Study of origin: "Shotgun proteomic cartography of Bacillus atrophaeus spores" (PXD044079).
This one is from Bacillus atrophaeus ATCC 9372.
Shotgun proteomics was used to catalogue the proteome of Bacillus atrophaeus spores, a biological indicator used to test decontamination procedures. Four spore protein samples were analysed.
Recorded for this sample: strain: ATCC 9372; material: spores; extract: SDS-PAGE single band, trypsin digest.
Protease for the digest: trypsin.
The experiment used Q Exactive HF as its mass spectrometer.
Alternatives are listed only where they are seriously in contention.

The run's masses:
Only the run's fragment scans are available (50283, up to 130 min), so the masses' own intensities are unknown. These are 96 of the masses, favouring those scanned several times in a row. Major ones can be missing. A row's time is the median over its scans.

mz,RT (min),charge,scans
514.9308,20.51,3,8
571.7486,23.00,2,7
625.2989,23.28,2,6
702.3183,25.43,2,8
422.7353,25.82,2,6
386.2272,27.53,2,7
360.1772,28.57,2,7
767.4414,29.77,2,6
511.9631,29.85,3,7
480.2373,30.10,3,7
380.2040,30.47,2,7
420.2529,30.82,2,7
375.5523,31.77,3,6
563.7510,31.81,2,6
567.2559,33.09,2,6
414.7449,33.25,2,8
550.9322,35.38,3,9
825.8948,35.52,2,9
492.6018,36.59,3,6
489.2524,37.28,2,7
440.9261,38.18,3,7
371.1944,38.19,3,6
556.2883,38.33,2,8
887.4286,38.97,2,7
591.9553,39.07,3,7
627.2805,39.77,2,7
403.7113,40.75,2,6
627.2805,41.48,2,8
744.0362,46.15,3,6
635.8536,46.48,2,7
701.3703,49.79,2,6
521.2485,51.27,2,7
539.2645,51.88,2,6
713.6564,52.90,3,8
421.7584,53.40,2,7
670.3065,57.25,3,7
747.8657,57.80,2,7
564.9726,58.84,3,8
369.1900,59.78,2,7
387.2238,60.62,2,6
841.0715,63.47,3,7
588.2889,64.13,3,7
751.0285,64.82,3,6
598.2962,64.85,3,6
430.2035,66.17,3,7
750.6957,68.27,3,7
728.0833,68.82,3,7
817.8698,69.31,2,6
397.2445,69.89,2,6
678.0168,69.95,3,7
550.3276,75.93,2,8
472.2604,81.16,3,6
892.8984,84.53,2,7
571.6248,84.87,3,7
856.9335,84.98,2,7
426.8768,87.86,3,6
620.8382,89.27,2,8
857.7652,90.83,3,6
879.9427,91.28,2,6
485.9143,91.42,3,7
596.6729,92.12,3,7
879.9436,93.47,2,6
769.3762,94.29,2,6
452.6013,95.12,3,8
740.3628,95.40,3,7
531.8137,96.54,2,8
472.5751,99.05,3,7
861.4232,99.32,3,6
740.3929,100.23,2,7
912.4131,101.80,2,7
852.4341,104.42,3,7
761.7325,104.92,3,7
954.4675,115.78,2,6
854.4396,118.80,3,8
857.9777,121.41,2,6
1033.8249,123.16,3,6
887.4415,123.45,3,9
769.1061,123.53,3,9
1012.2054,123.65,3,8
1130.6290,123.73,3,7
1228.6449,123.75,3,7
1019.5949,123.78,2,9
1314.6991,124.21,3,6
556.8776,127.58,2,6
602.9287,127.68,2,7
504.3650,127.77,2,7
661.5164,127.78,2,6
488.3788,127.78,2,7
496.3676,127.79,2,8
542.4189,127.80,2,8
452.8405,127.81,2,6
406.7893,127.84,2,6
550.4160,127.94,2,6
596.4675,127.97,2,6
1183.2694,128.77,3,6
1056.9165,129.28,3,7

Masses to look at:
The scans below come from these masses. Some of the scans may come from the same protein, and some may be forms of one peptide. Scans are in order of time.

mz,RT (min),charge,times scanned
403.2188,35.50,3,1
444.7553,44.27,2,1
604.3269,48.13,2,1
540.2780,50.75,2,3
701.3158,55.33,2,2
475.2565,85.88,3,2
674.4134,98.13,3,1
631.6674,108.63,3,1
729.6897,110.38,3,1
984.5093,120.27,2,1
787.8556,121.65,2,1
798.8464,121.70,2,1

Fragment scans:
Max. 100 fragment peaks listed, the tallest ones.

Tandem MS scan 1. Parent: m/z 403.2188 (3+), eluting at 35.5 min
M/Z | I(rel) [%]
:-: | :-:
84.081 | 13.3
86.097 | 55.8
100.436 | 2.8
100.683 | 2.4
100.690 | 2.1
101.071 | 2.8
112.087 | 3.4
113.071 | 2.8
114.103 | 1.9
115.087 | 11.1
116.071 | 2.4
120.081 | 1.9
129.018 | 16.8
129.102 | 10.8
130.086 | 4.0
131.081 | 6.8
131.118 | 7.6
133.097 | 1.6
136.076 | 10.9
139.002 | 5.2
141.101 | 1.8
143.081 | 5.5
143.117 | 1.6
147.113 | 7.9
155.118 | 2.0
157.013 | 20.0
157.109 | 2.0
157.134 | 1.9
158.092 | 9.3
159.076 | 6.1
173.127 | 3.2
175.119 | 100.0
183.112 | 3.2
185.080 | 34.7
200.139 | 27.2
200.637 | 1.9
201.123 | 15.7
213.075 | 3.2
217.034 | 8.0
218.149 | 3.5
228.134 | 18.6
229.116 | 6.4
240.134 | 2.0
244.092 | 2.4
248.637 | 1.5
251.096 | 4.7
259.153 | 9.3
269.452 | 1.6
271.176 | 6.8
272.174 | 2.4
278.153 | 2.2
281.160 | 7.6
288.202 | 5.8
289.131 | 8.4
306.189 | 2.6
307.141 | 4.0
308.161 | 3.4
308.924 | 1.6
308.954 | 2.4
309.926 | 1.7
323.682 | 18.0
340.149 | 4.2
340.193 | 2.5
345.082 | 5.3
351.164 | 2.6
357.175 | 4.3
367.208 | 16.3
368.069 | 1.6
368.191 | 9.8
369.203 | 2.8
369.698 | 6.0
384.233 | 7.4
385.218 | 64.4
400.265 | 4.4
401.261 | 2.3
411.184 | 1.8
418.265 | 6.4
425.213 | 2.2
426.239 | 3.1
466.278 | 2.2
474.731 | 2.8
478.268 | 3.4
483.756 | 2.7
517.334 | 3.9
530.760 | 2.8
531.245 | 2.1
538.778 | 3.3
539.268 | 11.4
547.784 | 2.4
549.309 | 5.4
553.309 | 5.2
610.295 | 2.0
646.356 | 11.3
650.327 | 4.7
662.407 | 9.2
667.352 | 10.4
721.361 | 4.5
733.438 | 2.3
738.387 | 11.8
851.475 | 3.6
Match: LQDLANSYRK
P(correct): 99%
Explained peaks:
84.081	immonium K-17
86.097	immonium L/I
101.071	immonium Q
112.087	immonium R-17
129.102	y1-18
130.086	y1-17
136.076	immonium Y
147.113	y1
340.149	b3-17
357.175	b3
369.698	y6(2+)
426.239	y7(2+)
466.278	y3
483.756	y8(2+)
538.778	y9-18(2+)
539.268	y9-17(2+)
547.784	y9(2+)
553.309	y4
650.327	y5-17
667.352	y5
721.361	y6-17
738.387	y6
851.475	y7

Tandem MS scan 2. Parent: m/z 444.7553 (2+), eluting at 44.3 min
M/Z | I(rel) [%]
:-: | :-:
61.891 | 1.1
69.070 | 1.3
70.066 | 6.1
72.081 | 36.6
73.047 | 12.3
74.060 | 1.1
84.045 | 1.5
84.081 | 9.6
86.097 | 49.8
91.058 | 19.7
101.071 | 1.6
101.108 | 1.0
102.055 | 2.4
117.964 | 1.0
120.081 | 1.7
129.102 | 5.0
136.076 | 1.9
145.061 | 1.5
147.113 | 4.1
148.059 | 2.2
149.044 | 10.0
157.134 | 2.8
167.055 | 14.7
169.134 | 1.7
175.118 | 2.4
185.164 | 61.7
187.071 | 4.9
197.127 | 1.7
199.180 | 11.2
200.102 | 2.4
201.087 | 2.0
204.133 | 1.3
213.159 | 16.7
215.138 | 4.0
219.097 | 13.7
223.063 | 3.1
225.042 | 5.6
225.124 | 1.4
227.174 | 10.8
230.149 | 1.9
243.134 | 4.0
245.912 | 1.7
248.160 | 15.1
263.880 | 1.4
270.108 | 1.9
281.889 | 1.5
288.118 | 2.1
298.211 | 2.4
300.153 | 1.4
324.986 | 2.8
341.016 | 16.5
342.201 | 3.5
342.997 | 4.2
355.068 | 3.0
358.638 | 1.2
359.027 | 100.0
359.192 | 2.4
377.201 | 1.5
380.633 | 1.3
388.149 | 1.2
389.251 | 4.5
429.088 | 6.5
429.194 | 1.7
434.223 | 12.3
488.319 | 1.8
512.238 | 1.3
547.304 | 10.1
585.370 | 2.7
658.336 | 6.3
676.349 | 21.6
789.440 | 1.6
Match: VIEIGETK
P(correct): 99%
Explained peaks:
72.081	immonium V
74.060	immonium T
84.045	immonium E-18
84.081	immonium K-17
86.097	immonium L/I
101.108	immonium K
102.055	immonium E
129.102	y1-18
147.113	y1
185.164	a2
187.071	int. GE
213.159	b2
215.138	int. IE-28
225.124	int. IE-18
230.149	y2-18
243.134	int. IE
248.160	y2
270.108	int. GET-18
288.118	int. GET
300.153	int. EIG
342.201	b3
359.192	y3-18
377.201	y3
429.194	int. EIGE
434.223	y4
547.304	y5
658.336	y6-18
676.349	y6
789.440	y7

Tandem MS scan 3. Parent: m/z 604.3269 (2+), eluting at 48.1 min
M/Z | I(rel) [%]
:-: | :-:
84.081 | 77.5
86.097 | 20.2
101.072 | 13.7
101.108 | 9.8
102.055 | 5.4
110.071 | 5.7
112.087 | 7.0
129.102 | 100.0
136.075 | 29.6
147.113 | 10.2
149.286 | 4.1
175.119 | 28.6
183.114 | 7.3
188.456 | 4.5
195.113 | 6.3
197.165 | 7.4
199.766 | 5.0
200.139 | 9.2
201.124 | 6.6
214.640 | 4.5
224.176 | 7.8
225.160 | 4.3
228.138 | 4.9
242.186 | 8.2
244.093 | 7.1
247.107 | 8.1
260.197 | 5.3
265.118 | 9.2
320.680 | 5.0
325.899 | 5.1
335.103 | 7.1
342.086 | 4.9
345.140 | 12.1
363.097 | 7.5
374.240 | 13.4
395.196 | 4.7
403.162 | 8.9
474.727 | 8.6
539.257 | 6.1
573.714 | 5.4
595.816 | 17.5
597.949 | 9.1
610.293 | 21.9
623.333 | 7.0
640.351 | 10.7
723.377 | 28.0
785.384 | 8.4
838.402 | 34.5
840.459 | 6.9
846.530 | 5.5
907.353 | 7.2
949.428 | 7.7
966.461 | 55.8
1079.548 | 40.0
Match: KLQDLANSYR
P(correct): 99%
Explained peaks:
84.081	immonium K-17
86.097	immonium L/I
101.072	immonium Q
101.108	a1
112.087	immonium R-17
136.075	immonium Y
175.119	y1
224.176	b2-18
225.160	b2-17
242.186	b2
244.093	int. QD
474.727	y8-18(2+)
539.257	y4
595.816	p-17(2+)
610.293	y5
723.377	y6
838.402	y7
949.428	y8-17
966.461	y8
1079.548	y9

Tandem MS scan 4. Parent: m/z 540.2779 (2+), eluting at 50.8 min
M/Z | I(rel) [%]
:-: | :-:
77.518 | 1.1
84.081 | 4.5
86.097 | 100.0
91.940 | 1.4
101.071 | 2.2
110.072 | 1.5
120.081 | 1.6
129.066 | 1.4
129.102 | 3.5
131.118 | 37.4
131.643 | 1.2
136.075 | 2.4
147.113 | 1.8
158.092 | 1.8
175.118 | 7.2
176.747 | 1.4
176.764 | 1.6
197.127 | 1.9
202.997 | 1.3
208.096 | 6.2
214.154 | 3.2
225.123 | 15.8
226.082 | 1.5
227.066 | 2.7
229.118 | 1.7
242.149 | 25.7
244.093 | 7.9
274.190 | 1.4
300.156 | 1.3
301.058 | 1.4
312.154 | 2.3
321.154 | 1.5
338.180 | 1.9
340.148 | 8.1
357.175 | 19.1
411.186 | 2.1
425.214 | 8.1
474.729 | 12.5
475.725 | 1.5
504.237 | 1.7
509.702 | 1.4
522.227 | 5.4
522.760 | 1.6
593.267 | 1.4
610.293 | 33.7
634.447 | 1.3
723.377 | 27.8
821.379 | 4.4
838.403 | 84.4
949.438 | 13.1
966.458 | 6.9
Relative to scan 1, this peptide measures about 128.09 Da lighter. The peaks in common include scan 1's b3. Shifted by that mass: that scan's y3 to 338.180 (y2 here), y4 to 425.214 (y3 here), y6 to 610.293 (y5 here), y7 to 723.377 (y6 here).
Match: LQDLANSYR
P(correct): 99%
Explained peaks:
86.097	immonium L/I
101.071	immonium Q
136.075	immonium Y
158.092	y1-17
175.118	y1
214.154	a2
225.123	b2-17
229.118	int. DL
242.149	b2
244.093	int. QD
300.156	int. DLA
321.154	y2-17
338.180	y2
340.148	b3-17
357.175	b3
425.214	y3
474.729	y8-18(2+)
522.227	y4-17
593.267	y5-17
610.293	y5
723.377	y6
821.379	y7-17
838.403	y7
949.438	y8-17
966.458	y8

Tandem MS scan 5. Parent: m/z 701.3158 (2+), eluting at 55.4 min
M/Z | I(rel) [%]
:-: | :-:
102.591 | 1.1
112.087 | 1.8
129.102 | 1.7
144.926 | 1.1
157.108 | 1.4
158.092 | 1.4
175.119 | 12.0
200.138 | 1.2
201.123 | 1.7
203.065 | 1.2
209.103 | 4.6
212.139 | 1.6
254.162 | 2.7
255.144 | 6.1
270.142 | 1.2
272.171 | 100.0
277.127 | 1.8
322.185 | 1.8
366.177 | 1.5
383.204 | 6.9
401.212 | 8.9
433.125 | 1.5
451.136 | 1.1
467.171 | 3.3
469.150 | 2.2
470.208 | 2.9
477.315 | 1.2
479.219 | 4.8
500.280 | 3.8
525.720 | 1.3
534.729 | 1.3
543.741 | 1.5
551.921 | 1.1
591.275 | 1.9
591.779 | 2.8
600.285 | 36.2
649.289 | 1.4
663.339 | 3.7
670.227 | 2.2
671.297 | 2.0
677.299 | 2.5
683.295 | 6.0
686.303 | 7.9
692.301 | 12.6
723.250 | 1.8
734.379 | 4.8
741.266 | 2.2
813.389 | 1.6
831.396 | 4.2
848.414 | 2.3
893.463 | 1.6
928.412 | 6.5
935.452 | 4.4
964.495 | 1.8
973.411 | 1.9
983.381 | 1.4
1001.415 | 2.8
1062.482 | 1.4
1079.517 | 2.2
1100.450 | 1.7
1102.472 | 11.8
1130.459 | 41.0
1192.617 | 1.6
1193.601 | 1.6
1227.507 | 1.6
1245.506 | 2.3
Match: no peptide assigned

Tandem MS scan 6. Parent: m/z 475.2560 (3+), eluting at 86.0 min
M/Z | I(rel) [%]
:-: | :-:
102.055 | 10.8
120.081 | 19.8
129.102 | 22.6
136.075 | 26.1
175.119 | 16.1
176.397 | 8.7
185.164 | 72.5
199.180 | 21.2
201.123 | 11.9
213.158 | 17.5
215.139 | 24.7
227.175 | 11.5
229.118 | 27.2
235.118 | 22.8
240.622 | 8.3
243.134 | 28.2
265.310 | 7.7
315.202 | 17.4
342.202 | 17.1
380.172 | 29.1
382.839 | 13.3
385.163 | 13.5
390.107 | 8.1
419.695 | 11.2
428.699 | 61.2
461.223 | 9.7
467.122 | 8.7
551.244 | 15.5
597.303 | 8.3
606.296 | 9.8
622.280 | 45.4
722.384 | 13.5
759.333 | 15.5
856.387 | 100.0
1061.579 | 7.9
Match: LVELLPHAMNMR
P(correct): 99%
Explained peaks:
102.055	immonium E
175.119	y1
185.164	a2
199.180	int. LL-28
201.123	int. VE-28
213.158	b2
215.139	int. EL-28
227.175	int. LL
229.118	int. VE
235.118	int. PH
243.134	int. EL
342.202	b3
380.172	y6(2+)
428.699	y7(2+)
551.244	y4
597.303	y10-18(2+)
606.296	y10(2+)
622.280	y5
759.333	y6
856.387	y7

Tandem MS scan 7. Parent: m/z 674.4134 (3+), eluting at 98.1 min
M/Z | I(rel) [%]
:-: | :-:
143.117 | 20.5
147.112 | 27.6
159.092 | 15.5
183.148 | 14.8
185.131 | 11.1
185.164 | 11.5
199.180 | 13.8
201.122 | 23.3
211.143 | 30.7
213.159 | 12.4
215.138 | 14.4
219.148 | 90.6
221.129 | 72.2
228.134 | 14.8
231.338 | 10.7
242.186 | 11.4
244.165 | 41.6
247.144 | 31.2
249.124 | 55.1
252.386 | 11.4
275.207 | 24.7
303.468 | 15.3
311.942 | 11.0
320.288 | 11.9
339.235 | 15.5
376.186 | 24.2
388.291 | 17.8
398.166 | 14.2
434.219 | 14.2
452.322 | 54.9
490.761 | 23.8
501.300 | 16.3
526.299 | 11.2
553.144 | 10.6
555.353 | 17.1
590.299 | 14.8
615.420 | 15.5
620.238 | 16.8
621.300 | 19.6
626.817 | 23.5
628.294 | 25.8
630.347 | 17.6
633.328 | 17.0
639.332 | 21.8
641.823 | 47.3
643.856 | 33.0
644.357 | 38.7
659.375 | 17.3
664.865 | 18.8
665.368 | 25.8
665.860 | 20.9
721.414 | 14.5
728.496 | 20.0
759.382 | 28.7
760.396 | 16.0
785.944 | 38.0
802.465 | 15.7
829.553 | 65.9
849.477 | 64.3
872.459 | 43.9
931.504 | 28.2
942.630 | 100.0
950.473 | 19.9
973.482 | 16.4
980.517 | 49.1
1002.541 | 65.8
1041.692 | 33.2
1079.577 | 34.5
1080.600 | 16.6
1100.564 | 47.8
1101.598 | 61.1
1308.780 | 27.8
Match: KPIIPGDQMVITLNIIKK
P(correct): 99%
Explained peaks:
147.112	y1
275.207	y2
339.235	b3
388.291	y3
398.166	int. PGDQ
452.322	b4
490.761	b9(2+)
615.420	y5
721.414	b7
728.496	y6
829.553	y7
849.477	b8
942.630	y8
980.517	b9
1041.692	y9
1079.577	b10

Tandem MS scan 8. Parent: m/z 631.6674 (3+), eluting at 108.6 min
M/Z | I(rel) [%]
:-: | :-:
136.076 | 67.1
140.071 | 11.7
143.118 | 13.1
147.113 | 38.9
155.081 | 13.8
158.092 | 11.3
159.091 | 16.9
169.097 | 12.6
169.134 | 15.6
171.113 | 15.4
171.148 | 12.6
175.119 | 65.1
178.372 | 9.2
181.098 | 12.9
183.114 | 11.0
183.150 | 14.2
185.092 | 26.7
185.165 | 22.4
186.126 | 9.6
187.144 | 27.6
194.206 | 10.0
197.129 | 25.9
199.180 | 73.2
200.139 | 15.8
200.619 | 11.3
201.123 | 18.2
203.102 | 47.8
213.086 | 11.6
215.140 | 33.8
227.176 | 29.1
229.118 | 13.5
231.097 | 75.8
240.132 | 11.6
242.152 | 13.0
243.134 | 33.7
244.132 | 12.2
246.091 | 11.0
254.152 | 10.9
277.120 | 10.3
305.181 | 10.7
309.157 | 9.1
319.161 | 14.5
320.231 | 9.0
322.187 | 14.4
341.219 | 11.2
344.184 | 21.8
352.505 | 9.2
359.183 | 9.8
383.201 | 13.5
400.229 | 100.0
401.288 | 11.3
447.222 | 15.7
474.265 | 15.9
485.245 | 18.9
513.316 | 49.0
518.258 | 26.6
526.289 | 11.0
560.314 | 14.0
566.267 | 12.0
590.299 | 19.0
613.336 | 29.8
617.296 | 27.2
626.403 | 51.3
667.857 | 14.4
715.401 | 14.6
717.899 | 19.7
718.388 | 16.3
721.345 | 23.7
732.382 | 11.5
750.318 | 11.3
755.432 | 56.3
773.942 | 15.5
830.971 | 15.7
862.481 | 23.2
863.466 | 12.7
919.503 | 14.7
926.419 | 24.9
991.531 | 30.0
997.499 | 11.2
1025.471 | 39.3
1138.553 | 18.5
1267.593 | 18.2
Match: MNLLSHDDVLEILPQR
P(correct): 99%
Explained peaks:
158.092	y1-17
175.119	y1
200.619	y3(2+)
246.091	b2
341.219	int. NLL
383.201	y3-17
400.229	y3
513.316	y4
626.403	y5
667.857	y11(2+)
755.432	y6
1025.471	b9
1138.553	b10
1267.593	b11

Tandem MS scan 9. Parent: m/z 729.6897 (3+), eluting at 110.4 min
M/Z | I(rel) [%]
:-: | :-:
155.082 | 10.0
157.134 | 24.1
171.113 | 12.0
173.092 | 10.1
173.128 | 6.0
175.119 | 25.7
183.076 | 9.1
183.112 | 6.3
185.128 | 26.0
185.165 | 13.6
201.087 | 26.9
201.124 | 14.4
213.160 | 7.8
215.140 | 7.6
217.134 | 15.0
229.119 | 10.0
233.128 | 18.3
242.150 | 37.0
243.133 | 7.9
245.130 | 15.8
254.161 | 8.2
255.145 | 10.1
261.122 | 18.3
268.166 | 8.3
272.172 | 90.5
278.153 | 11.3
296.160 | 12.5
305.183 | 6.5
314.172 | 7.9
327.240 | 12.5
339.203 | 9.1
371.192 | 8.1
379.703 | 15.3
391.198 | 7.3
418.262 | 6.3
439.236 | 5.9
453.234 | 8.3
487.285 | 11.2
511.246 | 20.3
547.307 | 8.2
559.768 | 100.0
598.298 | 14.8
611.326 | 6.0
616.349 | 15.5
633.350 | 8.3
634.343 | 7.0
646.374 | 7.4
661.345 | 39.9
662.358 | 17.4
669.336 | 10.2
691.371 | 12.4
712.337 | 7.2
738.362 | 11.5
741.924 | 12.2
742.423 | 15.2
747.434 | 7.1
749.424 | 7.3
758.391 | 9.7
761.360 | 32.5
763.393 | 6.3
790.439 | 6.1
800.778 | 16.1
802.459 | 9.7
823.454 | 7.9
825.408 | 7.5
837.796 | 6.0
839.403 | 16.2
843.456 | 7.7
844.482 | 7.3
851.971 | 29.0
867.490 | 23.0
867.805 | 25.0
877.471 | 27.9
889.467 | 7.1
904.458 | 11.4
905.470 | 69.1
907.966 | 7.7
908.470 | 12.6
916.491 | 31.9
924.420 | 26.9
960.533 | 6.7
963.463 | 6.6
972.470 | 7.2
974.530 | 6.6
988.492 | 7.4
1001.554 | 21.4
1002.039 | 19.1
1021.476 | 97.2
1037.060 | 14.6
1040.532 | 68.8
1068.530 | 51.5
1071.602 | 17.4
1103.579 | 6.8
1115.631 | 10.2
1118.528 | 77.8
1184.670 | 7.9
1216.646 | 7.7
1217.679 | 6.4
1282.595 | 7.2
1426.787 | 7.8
Match: not identified

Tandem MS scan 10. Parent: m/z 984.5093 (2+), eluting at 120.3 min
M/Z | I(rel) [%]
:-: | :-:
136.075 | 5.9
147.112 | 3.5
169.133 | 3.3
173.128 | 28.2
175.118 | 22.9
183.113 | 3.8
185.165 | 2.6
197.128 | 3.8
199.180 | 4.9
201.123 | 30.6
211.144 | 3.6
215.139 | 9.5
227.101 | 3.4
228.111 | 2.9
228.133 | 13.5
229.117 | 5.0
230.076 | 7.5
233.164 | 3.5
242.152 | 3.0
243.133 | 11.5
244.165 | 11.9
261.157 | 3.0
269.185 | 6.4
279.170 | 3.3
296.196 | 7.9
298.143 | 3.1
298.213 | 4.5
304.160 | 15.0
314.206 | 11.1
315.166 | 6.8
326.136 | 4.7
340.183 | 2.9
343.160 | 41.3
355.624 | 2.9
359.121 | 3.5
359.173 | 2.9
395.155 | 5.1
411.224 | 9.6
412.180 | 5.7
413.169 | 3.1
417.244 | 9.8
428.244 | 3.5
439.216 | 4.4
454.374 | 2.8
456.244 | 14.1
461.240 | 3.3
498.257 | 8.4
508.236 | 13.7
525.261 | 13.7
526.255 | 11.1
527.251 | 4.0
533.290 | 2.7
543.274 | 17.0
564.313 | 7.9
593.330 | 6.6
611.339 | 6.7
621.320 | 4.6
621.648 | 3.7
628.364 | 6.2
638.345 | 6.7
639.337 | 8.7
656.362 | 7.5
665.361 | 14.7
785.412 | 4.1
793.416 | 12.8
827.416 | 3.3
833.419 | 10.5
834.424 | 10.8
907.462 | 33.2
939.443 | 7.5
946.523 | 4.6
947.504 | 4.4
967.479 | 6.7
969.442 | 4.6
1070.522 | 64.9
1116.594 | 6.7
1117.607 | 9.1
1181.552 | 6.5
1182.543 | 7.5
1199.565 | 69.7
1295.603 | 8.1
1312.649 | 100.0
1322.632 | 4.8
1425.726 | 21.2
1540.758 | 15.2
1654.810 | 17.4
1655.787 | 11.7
Match: SLLNDILEYNQTFIER
P(correct): 99%
Explained peaks:
136.075	immonium Y
173.128	a2
175.118	y1
183.113	b2-18
201.123	b2
215.139	int. LE-28
228.133	int. LN
229.117	int. DI
230.076	int. ND
233.164	int. FI-28
243.133	int. LE
261.157	int. FI
296.196	b3-18
304.160	y2
314.206	b3
343.160	int. LND
411.224	b4-17
417.244	y3
428.244	b4
456.244	int. LLND
525.261	b5-18
526.255	b5-17
527.251	y8-17(2+)
543.274	b5
564.313	y4
628.364	a6
638.345	b6-18
639.337	b6-17
656.362	b6
665.361	y5
793.416	y6
907.462	y7
1070.522	y8
1181.552	y9-18
1182.543	y9-17
1199.565	y9
1312.649	y10
1425.726	y11
1540.758	y12
1654.810	y13

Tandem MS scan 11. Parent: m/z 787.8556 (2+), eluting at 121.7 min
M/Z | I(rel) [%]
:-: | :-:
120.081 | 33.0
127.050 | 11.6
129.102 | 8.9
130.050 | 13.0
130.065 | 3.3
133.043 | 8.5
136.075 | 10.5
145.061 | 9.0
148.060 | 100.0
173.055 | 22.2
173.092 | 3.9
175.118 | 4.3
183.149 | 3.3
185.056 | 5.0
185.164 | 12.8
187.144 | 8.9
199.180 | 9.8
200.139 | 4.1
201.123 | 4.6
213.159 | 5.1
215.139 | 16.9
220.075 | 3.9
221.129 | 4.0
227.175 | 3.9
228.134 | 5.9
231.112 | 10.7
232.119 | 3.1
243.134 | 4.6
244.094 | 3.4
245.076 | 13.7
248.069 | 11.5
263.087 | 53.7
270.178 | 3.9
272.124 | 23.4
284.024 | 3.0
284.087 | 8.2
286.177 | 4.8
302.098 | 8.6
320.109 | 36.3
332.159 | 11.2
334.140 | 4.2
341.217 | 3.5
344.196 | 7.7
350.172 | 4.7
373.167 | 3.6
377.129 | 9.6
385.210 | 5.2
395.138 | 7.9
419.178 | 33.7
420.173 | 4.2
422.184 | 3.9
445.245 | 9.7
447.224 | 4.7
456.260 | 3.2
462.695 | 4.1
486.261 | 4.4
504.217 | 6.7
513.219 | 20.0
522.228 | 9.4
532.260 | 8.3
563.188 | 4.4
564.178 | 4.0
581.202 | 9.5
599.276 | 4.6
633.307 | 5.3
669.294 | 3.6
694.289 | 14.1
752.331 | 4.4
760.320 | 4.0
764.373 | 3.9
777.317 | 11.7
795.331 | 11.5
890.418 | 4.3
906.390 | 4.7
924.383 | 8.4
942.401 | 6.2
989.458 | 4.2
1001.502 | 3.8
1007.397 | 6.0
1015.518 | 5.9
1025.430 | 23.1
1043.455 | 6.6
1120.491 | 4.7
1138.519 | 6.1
Match: C[Carbamidomethyl]SFGELTFTLVGDE
P(correct): 99%
Explained peaks:
120.081	immonium F
130.050	y1-18
133.043	a1
145.061	int. GD-28
148.060	y1
173.055	int. GD
185.164	int. LV-28
187.144	int. LT-28
213.159	int. LV
215.139	int. LT
220.075	a2
243.134	int. EL
245.076	y2-18
248.069	b2
263.087	y2
272.124	int. VGD
302.098	y3-18
320.109	y3
332.159	int. TFT-18
334.140	int. FGE
350.172	int. TFT
377.129	b3-18
385.210	int. LVGD
395.138	b3
419.178	y4
447.224	int. FGEL
532.260	y5
563.188	b5-18
581.202	b5
633.307	y6
694.289	b6
777.317	b7-18
795.331	b7
924.383	b8-18
942.401	b8
1025.430	b9-18
1043.455	b9
1138.519	b10-18

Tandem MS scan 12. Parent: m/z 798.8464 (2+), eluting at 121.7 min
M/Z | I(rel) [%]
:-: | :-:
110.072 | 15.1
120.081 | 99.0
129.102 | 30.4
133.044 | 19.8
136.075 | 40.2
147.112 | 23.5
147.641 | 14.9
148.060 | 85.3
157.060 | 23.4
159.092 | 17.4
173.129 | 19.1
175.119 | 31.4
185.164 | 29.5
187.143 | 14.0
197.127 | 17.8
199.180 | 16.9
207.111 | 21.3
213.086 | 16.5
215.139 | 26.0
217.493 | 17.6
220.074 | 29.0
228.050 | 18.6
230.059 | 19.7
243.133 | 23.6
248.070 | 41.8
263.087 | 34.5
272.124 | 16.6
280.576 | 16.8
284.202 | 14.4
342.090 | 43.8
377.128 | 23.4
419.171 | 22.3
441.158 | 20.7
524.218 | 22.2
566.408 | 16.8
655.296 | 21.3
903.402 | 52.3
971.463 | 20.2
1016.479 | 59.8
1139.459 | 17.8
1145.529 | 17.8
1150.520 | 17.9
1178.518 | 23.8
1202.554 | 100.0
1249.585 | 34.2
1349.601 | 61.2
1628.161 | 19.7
Against scan 11, the neutral mass is about 21.98 Da heavier. Shared peaks include scan 11's b2 and y1. Shifted by that mass: that scan's y3 to 342.090, y4 to 441.158, y6 to 655.296.
Match: C[Carbamidomethyl]SFGELTFTLVGDE with a sodium ion in place of a proton (+21.982 Da) (unlocalised)
P(correct): 90%
Explained peaks:
120.081	immonium F
133.044	a1
148.060	y1
187.143	int. LT-28
197.127	int. LT-18
215.139	int. LT
220.074	a2
230.059	b2-18
243.133	int. EL
248.070	b2
342.090	y3
377.128	b3-18
441.158	y4
655.296	y6
903.402	y8
1016.479	y9
1145.529	y10
1202.554	y11
1349.601	y12

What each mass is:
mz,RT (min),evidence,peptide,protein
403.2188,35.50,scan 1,LQDLANSYRK,Putative phosphoesterase BATR1942_03595 (A0ABM5LUZ7)
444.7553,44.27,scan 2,VIEIGETK,fabZ
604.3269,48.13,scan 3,KLQDLANSYR,Putative phosphoesterase BATR1942_03595 (A0ABM5LUZ7)
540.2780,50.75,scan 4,LQDLANSYR,Putative phosphoesterase BATR1942_03595 (A0ABM5LUZ7)
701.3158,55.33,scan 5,unassigned,-
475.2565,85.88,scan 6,LVELLPHAMNMR,carbonic anhydrase (A0ABN3ZE89)
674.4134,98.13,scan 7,KPIIPGDQMVITLNIIKK,fabZ
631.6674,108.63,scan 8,MNLLSHDDVLEILPQR,fabZ
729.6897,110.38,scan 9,unassigned,-
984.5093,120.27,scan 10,SLLNDILEYNQTFIER,carbonic anhydrase (A0ABN3ZE89)
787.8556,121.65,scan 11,C[Carbamidomethyl]SFGELTFTLVGDE,fabZ
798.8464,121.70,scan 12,"C[Carbamidomethyl]SFGELTFTLVGDE plus a sodium ion in place of a proton (+21.982 Da), site not determined",fabZ

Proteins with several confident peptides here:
- Scans 1, 3 and 4: 3 peptides of Putative phosphoesterase BATR1942_03595 (BATR1942_03595, A0ABM5LUZ7). These scans cover residues 12-22 of its 171 residues.
- Scans 2, 7, 8, 11 and 12: 4 peptides of (3R)-hydroxymyristoyl-ACP dehydratase (fabZ, A0ABM5LTM0). These scans cover residues 1-16, 25-32, 98-115 and 133-146 of its 146 residues.
- Scans 6 and 10: 2 peptides of carbonic anhydrase (BATR1942_13135, A0ABN3ZE89). These scans cover residues 2-17 and 43-54 of its 189 residues.